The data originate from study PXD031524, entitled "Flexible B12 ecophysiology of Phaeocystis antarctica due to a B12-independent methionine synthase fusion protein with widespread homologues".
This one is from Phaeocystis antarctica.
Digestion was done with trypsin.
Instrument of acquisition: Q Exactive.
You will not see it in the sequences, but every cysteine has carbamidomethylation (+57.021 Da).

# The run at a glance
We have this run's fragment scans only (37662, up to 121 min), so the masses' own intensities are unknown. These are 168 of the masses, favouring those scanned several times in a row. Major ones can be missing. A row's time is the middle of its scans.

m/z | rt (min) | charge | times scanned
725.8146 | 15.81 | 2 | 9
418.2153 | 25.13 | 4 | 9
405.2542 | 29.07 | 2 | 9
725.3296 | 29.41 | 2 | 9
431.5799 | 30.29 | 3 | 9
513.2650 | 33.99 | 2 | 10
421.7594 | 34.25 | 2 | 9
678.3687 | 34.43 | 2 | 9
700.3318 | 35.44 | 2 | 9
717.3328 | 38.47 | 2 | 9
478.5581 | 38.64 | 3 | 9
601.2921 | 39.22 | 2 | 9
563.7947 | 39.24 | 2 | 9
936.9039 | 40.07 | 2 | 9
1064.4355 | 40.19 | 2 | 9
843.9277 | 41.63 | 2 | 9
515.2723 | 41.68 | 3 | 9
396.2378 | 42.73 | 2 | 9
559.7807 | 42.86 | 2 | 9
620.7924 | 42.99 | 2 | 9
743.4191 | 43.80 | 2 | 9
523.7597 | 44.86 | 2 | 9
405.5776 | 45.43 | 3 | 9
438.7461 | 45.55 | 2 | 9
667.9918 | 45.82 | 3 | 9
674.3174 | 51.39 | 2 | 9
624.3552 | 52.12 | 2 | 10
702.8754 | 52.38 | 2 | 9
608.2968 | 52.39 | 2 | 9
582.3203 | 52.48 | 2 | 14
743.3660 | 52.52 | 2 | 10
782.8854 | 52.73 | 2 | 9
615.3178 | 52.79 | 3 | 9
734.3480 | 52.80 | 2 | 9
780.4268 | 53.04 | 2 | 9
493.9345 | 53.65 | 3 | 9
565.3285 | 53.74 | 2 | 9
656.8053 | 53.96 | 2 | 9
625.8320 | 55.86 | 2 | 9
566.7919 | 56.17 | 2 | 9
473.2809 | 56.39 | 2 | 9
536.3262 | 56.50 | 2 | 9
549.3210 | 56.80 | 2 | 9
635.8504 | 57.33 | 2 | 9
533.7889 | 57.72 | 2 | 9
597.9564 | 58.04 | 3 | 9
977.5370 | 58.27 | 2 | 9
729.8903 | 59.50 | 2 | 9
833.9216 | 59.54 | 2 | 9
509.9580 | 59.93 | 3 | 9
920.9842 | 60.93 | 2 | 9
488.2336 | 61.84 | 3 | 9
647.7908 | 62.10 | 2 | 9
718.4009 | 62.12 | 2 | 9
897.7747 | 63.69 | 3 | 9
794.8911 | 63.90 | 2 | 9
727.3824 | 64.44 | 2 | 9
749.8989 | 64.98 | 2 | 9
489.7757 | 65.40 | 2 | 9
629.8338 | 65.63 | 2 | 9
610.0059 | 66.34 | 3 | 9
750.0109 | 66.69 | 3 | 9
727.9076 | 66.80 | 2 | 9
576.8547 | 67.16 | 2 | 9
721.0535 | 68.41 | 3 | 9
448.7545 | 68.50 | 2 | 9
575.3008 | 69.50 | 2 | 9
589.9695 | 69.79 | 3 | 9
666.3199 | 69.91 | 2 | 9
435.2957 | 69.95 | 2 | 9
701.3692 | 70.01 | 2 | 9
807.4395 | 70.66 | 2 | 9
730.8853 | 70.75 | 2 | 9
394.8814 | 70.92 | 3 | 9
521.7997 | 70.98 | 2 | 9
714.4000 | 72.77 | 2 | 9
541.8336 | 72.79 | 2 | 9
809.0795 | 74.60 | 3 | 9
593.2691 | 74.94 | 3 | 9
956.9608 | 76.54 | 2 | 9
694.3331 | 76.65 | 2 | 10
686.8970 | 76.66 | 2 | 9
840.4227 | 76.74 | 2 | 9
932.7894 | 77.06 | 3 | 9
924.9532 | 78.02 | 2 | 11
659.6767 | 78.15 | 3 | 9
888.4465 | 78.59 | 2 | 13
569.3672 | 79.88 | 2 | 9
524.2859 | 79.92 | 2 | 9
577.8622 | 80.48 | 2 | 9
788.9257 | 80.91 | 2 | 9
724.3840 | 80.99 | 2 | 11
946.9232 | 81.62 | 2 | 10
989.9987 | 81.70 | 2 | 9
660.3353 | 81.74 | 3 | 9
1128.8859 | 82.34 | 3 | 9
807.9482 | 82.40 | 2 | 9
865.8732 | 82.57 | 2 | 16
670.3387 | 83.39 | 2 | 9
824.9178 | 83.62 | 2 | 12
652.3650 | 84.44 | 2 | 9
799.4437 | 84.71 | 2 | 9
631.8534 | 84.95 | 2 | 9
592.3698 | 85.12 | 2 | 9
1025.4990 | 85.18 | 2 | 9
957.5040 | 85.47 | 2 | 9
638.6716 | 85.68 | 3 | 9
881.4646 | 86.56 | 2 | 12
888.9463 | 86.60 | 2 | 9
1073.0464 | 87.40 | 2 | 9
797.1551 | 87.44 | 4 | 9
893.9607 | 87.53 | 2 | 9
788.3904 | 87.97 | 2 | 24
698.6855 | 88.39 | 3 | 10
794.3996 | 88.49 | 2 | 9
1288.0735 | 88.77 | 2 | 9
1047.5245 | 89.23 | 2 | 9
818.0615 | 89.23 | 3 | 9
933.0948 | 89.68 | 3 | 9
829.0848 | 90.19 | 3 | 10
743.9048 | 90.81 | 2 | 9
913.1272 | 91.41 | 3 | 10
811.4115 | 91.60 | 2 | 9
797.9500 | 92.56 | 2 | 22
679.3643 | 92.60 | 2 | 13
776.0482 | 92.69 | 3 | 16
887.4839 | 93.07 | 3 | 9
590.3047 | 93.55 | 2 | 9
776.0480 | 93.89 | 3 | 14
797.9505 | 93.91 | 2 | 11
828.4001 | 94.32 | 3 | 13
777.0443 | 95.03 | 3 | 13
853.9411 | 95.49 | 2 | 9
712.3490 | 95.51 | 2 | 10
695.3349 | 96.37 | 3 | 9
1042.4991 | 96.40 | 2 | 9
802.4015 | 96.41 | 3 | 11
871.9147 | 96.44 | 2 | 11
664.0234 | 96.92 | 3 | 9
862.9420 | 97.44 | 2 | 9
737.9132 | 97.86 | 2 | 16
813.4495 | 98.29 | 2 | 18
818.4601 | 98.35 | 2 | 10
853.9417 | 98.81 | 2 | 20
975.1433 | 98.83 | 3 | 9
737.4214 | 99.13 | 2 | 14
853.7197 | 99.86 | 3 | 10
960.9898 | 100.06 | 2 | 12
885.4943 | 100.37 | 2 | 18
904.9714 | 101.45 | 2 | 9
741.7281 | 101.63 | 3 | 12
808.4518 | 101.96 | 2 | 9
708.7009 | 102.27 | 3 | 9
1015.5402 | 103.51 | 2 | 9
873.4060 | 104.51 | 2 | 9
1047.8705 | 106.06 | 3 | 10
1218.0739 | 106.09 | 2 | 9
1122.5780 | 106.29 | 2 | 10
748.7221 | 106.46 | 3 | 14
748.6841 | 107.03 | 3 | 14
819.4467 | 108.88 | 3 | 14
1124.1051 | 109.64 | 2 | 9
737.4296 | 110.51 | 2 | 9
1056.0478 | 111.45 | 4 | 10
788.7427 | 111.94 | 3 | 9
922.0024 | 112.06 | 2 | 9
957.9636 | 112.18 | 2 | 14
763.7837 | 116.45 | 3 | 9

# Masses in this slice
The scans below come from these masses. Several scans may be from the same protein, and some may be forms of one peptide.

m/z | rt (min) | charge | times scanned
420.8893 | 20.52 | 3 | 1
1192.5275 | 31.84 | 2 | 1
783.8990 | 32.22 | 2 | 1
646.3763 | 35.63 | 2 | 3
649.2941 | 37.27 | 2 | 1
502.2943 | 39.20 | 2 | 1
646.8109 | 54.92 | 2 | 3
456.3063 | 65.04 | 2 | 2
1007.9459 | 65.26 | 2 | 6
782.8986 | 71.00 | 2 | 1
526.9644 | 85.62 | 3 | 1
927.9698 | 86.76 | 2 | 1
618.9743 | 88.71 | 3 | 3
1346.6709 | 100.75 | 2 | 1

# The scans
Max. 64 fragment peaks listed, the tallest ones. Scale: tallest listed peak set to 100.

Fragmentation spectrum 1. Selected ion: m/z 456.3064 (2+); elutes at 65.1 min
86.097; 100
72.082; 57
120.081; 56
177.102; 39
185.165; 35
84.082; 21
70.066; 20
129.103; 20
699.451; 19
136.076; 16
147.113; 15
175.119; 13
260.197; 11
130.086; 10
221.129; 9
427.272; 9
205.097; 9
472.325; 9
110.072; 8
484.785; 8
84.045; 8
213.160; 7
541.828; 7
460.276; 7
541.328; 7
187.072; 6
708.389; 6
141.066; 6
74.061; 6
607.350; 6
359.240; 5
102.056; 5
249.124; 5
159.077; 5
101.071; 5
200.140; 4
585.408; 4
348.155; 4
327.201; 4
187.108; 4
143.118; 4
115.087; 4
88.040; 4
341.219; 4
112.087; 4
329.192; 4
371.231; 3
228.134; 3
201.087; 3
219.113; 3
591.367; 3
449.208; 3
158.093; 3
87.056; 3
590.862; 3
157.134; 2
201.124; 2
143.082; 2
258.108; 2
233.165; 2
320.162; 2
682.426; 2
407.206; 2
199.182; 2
Peak annotations: y1 +R = 175.119; y3 +IA = 359.240; y4 +L = 472.325; y5 +L = 585.408; y6 +N = 699.451; b2 +LV = 213.160; b3 +N = 327.201; y1-NH3 = 158.093; y6-NH3 = 682.426; a2 = 185.165; internal NLL = 341.219; imm(V) = 72.082; imm(L/I) = 86.097; imm(N) = 87.056; imm(R-NH3) = 112.087
Candidate peptides:
* LVNLLIAR (very high, 99%)
Protein: Ribosomal protein S7 (rps7, G9FI85)

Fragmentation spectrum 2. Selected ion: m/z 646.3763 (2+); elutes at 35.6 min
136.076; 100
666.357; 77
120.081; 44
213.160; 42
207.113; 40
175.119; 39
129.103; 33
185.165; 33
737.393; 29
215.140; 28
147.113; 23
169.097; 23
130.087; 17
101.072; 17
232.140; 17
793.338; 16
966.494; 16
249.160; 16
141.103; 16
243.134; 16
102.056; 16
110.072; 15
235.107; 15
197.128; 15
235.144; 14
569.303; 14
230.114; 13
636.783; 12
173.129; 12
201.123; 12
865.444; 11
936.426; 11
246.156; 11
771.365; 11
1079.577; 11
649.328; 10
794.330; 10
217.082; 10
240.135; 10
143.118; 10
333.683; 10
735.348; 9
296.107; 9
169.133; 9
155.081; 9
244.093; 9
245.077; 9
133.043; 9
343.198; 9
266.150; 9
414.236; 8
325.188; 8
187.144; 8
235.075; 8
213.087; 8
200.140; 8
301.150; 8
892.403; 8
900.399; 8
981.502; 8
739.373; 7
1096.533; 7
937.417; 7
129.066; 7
Peak annotations: y1 +R = 175.119; y2 +A = 246.156; y5 +PPE = 569.303; y6 +P = 666.357; y6++ = 333.683; y7 +A = 737.393; y8 +Q = 865.444; y9 +T = 966.494; y10 +L = 1079.577; b2 +IV = 213.160; y6-NH3 = 649.328; a2 = 185.165; internal APP = 266.150; internal TQA = 301.150; internal LTQ-H2O = 325.188; internal LTQ = 343.198; internal LTQA = 414.236; imm(Q) = 101.072; imm(E) = 102.056
Candidate peptides:
* IVLTQAPPPEAR (very high, 99%)
Protein: COP9 signalosome complex subunit 6 (PANT1444_LOCUS13758, A0A7S0HTT1)

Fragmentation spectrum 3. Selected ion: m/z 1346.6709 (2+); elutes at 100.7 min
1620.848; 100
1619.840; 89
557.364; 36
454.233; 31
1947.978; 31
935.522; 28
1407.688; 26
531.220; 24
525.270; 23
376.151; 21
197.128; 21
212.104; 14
Peak annotations: y5 = 557.364; y9 = 935.522; y15 = 1619.840; y19 = 1947.978; b6-H2O = 531.220; internal PV = 197.128; internal PN = 212.104; internal PVAAD = 454.233; internal PVAADA = 525.270; y15 M+1 = 1620.848
Candidate peptides:
* GDTAGFPVAADAPNTQMLSGFSPSLLK (low, 60%)
Protein: DUF7788 domain-containing protein (PANT1444_LOCUS3489, A0A7S0E7H7), if the peptide is right

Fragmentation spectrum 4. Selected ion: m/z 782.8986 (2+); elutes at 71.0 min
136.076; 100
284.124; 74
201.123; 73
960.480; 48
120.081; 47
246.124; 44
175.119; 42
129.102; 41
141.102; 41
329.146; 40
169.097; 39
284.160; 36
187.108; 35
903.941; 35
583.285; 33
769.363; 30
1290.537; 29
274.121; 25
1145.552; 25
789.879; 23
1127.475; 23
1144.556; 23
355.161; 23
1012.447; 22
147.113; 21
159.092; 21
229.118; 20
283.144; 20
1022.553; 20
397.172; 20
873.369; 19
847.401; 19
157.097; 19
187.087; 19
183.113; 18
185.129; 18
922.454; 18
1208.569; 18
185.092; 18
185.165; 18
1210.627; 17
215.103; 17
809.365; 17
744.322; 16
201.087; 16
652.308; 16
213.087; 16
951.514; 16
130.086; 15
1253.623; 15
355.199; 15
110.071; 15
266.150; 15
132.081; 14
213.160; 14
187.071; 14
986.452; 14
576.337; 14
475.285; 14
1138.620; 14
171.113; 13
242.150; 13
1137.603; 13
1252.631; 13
Peak annotations: y1 +K = 147.113; y4 +SLQ = 475.285; y5 +T = 576.337; y8 +DFL = 951.514; y9 +A = 1022.553; y11 +ST = 1210.627; b2 +PA = 169.097; b3 +D = 284.124; b4 +A = 355.161; y1-H2O = 129.102; y1-NH3 = 130.086; a2 = 141.102; imm(F) = 120.081
Candidate peptides:
* PADASTADFLTSLQK (very high, 99%)
Protein: Homoserine dehydrogenase (PANT1444_LOCUS19013, A0A7S0NDU2)

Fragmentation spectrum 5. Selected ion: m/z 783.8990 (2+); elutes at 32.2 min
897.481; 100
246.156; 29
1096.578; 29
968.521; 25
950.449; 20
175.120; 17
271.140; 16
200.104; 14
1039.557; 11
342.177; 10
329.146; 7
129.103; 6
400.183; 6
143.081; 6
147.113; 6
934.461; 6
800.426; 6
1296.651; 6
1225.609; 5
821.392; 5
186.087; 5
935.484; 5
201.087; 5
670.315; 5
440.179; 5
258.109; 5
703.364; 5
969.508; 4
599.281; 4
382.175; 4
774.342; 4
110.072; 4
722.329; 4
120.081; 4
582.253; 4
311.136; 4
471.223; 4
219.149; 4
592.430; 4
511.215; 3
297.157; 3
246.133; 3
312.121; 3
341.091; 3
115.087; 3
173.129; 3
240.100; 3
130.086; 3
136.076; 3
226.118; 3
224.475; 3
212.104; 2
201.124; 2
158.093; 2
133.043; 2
Peak annotations: y1 +R = 175.120; y2 +A = 246.156; y7 = 703.364; y8 +P = 800.426; y9 +P = 897.481; y10 +A = 968.521; y11 +A = 1039.557; y12 +G = 1096.578; y13 +E = 1225.609; y14 +A = 1296.651; b2 +AA = 143.081; b3 +Q = 271.140; b4 +A = 342.177; b5 +E = 471.223; b7 +GA = 599.281; b8 +A = 670.315; y1-NH3 = 158.093; b6-NH3 = 511.215; b7-NH3 = 582.253; a2 = 115.087; internal AQ = 200.104; internal AE = 201.087; internal AEG-H2O = 240.100; internal AEG = 258.109; internal GAAP = 297.157; internal QAE-H2O = 311.136; internal QAE = 329.146; internal AQAE = 400.183
Candidate peptides:
* AAQAEGAAPPSALADAR (very high, 99%)
Protein: Uncharacterized protein (PANT1444_LOCUS18352, A0A7S0HYW7)

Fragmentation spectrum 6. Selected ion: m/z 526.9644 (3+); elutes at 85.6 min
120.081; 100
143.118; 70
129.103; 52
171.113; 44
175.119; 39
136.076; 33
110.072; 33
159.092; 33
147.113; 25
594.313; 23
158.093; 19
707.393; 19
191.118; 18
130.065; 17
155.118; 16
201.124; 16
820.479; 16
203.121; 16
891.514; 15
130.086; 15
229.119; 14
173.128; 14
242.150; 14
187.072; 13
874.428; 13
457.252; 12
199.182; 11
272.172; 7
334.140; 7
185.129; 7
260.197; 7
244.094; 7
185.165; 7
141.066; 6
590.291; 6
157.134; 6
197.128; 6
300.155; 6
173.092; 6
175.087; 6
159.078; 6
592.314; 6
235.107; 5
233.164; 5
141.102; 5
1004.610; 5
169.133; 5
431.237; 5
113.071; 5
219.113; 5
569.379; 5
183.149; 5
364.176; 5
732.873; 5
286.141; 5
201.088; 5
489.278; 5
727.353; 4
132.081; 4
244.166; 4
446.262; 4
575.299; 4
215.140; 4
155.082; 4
Peak annotations: y1 +R = 175.119; y2 +P = 272.172; y4 +NA = 457.252; y5 +H = 594.313; y6 +L = 707.393; y7 +L = 820.479; y8 +A = 891.514; y8++ = 446.262; y9 +L = 1004.610; b2 +GI = 171.113; b3 +A = 242.150; y1-NH3 = 158.093; a2 = 143.118; internal IA-CO = 157.134; internal GE-CO = 159.078; internal IA = 185.129; internal GE = 187.072; internal AF-CO = 191.118; internal AF = 219.113; internal GEL = 300.155; internal FGE = 334.140; imm(H) = 110.072; imm(F) = 120.081
Candidate peptides:
* GIAFGELALLHNAPR (very high, 99%)
Protein: Cyclic nucleotide-binding domain-containing protein (PANT1444_LOCUS13899, A0A7S0EVW6)

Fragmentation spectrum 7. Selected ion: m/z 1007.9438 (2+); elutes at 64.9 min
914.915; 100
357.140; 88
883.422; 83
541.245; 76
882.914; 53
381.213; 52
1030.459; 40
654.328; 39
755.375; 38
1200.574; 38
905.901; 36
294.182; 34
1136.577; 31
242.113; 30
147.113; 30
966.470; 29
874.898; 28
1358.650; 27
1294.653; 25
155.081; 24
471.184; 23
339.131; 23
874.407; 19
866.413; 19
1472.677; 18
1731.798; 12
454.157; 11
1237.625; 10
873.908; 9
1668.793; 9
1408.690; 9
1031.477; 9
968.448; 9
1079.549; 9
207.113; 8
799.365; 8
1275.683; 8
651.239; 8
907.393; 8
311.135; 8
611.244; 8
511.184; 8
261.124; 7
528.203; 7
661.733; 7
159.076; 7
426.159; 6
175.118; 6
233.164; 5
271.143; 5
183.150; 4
Peak annotations: no assignments
Candidate peptides: unknown

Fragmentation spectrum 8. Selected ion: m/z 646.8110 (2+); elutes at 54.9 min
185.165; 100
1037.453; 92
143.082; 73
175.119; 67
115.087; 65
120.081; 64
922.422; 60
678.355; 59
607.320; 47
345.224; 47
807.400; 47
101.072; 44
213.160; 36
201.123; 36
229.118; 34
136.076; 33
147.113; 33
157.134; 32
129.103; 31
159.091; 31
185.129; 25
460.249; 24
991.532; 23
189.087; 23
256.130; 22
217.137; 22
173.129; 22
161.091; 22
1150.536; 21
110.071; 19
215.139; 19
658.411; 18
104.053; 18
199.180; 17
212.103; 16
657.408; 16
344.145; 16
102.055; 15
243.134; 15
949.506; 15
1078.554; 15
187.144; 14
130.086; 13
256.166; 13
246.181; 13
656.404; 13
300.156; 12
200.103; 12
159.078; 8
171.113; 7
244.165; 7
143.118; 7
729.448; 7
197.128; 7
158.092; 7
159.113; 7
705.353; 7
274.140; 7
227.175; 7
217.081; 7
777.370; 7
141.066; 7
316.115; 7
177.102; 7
Peak annotations: y1 +R = 175.119; y3 +AV = 345.224; y4 +D = 460.249; y5 +F = 607.320; y6 +A = 678.355; y7 +E = 807.400; y8 +D = 922.422; y9 +D = 1037.453; y10 +L = 1150.536; b2 +AA = 143.082; b3 +L = 256.166; y1-NH3 = 158.092; a2 = 115.087; internal AV-CO = 143.118; internal AL-CO = 157.134; internal AV = 171.113; internal AL = 185.129; internal LD-CO = 201.123; internal LD = 229.118; internal ALD = 300.156; internal DEA = 316.115; internal LDD = 344.145; imm(E) = 102.055; imm(F) = 120.081
Candidate peptides:
* AALDDEAFDAVR (very high, 99%)
Protein: DUF7788 domain-containing protein (PANT1444_LOCUS3489, A0A7S0E7H7)

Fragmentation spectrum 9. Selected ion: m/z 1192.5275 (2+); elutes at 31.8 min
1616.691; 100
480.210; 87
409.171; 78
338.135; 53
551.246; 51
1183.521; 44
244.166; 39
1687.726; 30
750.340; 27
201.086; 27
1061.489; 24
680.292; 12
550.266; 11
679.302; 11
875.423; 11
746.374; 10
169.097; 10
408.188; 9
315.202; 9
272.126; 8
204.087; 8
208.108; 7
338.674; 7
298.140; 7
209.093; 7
Peak annotations: y2 +PK = 244.166; y3 +A = 315.202; y7 = 746.374; y8 +E = 875.423; y10 +AD = 1061.489; y15 = 1616.691; y16 +A = 1687.726; b2-H2O = 208.108; b2-NH3 = 209.093; b3-NH3 = 338.135; b4-H2O = 408.188; b4-NH3 = 409.171; b5-NH3 = 480.210; b6-H2O = 550.266; b6-NH3 = 551.246; b7-H2O = 679.302; b7-NH3 = 680.292; b8-H2O = 750.340; precursor-H2O++ = 1183.521; internal AP = 169.097; internal EA = 201.086; internal EAA = 272.126; internal PEA = 298.140
Candidate peptides:
* QPEAAAEAPAEEEADESENTAPK (high, 90%)
Protein: Uncharacterized protein (PANT1444_LOCUS2331, A0A7S0E1W6)

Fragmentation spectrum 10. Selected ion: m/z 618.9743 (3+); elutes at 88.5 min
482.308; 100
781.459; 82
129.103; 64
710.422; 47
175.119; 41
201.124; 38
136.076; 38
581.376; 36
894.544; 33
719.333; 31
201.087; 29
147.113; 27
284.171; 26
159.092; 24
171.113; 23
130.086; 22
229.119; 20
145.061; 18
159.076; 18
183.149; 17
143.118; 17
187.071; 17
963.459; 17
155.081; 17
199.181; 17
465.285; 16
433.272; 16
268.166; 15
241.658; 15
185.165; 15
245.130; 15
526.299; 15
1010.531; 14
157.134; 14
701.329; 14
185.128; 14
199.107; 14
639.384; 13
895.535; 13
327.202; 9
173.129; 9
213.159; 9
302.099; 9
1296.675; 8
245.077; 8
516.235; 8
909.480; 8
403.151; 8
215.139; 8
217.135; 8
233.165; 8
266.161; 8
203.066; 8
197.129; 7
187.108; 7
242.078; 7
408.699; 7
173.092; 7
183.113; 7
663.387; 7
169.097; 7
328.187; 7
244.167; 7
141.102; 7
Peak annotations: y1 +K = 147.113; y2 +H = 284.171; y4 +LE = 526.299; y5 +I = 639.384; y6 +A = 710.422; y7 +A = 781.459; y8 +I = 894.544; y12 = 1296.675; b2 +GS = 145.061; y1-H2O = 129.103; y1-NH3 = 130.086; y2-H2O = 266.161; b3-H2O = 242.078; internal DGE = 302.099; internal AIAA = 327.202
Candidate peptides:
* GSDGELSDEAIAAILEHK (very high, 99%)
Protein: Homoserine dehydrogenase (PANT1444_LOCUS19013, A0A7S0NDU2)

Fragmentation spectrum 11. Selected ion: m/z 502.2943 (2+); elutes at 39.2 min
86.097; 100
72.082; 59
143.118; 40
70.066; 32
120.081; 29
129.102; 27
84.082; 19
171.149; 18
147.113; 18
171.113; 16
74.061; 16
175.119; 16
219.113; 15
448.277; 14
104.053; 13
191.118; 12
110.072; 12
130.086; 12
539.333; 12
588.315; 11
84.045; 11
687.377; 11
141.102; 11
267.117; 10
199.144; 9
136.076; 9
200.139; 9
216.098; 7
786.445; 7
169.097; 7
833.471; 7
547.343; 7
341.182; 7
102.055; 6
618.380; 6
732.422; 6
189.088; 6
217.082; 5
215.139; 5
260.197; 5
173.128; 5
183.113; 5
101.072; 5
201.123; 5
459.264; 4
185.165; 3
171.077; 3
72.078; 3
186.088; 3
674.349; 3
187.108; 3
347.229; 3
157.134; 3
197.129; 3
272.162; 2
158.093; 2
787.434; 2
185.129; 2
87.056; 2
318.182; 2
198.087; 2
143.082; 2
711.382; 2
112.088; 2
Peak annotations: y1 +K = 147.113; y2 +I = 260.197; y3 +S = 347.229; y4 +T = 448.277; y5 +V = 547.343; y6 +A = 618.380; y7 +N = 732.422; y8 +T = 833.471; b2 +GL = 171.113; b3 +T = 272.162; y1-H2O = 129.102; y1-NH3 = 130.086; a2 = 143.118; internal NA-CO = 158.093; internal TS-H2O = 171.077; internal VT-CO = 173.128; internal VT-H2O = 183.113; internal NA = 186.088; internal TS = 189.088; internal LT-H2O = 197.129; internal TN-H2O = 198.087; internal VT = 201.123; internal LT = 215.139; internal TN = 216.098; imm(V) = 72.082; imm(T) = 74.061; imm(K-NH3) = 84.082; imm(L/I) = 86.097; imm(N) = 87.056
Candidate peptides:
* GLTNAVTSIK (very high, 99%)
Protein: DUF393 domain-containing protein (PANT1444_LOCUS6105, A0A7S0EAD7)

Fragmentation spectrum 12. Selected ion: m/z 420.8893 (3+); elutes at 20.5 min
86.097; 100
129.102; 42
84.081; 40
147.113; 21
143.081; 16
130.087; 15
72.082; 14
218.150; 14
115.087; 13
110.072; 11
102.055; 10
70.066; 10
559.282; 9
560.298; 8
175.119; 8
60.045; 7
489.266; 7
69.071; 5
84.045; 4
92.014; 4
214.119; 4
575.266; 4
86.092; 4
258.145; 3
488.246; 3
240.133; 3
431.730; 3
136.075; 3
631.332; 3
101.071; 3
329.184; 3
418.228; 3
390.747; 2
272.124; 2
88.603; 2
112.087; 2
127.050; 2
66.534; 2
Peak annotations: y1 +K = 147.113; y2 +A = 218.150; y4 +AE = 418.228; y5 +A = 489.266; y6 +A = 560.298; b6 = 488.246; b7 +A = 559.282; y1-H2O = 129.102; y1-NH3 = 130.087; y3-H2O = 329.184; internal AAA = 214.119; internal AAE = 272.124; imm(S) = 60.045; imm(E-H2O) = 84.045; imm(K-NH3) = 84.081; imm(E) = 102.055
Candidate peptides:
* KGGSSAAAAAAAEAK (very high, 99%)
Protein: Uncharacterized protein (PANT1444_LOCUS2331, A0A7S0E1W6)

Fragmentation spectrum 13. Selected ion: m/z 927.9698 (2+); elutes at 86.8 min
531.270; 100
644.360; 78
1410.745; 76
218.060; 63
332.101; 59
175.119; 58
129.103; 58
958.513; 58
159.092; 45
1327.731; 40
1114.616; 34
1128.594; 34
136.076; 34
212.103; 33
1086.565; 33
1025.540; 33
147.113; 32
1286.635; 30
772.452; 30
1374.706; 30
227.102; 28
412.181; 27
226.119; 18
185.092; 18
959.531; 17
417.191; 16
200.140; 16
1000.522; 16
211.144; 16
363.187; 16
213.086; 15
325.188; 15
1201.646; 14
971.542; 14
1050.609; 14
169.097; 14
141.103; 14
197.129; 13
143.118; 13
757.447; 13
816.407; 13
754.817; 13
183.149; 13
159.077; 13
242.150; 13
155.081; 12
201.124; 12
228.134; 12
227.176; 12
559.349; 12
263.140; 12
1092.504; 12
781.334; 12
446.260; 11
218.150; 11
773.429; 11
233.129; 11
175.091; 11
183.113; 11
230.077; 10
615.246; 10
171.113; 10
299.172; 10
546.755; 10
Peak annotations: y1 +K = 147.113; y3 +SE = 363.187; y6 +PAL = 644.360; y7 +L = 757.447; y9 +VD = 971.542; y10 +D = 1086.565; y13 +PNI = 1410.745; b2 +GC = 218.060; b3 +N = 332.101; y1-H2O = 129.103; internal NLP = 325.188
Candidate peptides:
* GCNLPNIDVDLPALSEK (very high, 99%)
Protein: Pyruvate kinase (PANT1444_LOCUS1239, A0A7S0E0H8)

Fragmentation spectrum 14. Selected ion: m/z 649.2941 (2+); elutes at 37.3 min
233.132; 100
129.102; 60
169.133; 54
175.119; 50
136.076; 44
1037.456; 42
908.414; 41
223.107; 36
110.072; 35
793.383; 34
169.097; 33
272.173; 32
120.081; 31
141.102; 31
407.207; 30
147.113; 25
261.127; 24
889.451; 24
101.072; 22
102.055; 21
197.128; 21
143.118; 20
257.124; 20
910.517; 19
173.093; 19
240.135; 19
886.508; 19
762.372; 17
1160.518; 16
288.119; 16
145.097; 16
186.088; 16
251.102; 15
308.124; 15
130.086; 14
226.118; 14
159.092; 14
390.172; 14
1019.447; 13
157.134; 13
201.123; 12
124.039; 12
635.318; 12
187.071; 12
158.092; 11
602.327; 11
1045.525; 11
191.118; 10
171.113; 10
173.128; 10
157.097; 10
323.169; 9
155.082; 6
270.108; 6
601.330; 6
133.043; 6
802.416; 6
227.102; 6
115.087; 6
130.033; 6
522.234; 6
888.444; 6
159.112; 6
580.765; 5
Peak annotations: y1 +R = 175.119; y3 +TM = 407.207; y4 +D = 522.234; y5 +L = 635.318; y7 +GT = 793.383; y8 +D = 908.414; y9 +E = 1037.456; b2 +M(+15.99)I = 261.127; b3 +E = 390.172; y1-NH3 = 158.092; y9-H2O = 1019.447; b2-CH4SO = 197.128; a2 = 233.132; imm(E) = 102.055
Candidate peptides:
* M(+15.99)IEDGTLDTMR (very high, 99%)
Protein: Xylose isomerase (PANT1444_LOCUS14237, A0A7S0HR57)

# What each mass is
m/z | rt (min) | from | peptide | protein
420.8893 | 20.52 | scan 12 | KGGSSAAAAAAAEAK | Uncharacterized protein (A0A7S0E1W6)
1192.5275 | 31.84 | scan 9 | QPEAAAEAPAEEEADESENTAPK | Uncharacterized protein (A0A7S0E1W6)
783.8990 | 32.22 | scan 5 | AAQAEGAAPPSALADAR | Uncharacterized protein (A0A7S0HYW7)
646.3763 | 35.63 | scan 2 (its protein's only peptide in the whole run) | IVLTQAPPPEAR | COP9 signalosome complex subunit 6 (A0A7S0HTT1) (rests on one peptide)
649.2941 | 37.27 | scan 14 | M(+15.99)IEDGTLDTMR | Xylose isomerase (A0A7S0HR57)
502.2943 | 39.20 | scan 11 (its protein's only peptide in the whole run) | GLTNAVTSIK | DUF393 domain-containing protein (A0A7S0EAD7) (rests on one peptide)
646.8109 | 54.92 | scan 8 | AALDDEAFDAVR | DUF7788 domain-containing protein (A0A7S0E7H7)
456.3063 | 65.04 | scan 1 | LVNLLIAR | rps7
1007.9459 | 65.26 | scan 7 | unknown | -
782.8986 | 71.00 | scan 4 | PADASTADFLTSLQK | Homoserine dehydrogenase (A0A7S0NDU2)
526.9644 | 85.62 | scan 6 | GIAFGELALLHNAPR | Cyclic nucleotide-binding domain-containing protein (A0A7S0EVW6)
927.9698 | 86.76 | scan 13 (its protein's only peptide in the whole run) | GCNLPNIDVDLPALSEK | Pyruvate kinase (A0A7S0E0H8) (rests on one peptide)
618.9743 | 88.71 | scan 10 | GSDGELSDEAIAAILEHK | Homoserine dehydrogenase (A0A7S0NDU2)
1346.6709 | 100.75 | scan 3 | GDTAGFPVAADAPNTQMLSGFSPSLLK (uncertain) | DUF7788 domain-containing protein (A0A7S0E7H7), if the peptide is right

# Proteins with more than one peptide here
- Scans 4 and 10: 2 peptides of Homoserine dehydrogenase (PANT1444_LOCUS19013, A0A7S0NDU2). These scans cover residues 71-88 and 108-122 of its 392 residues.
- Scans 9 and 12: 2 peptides of Uncharacterized protein (PANT1444_LOCUS2331, A0A7S0E1W6). These scans cover residues 71-93 and 117-131 of its 169 residues.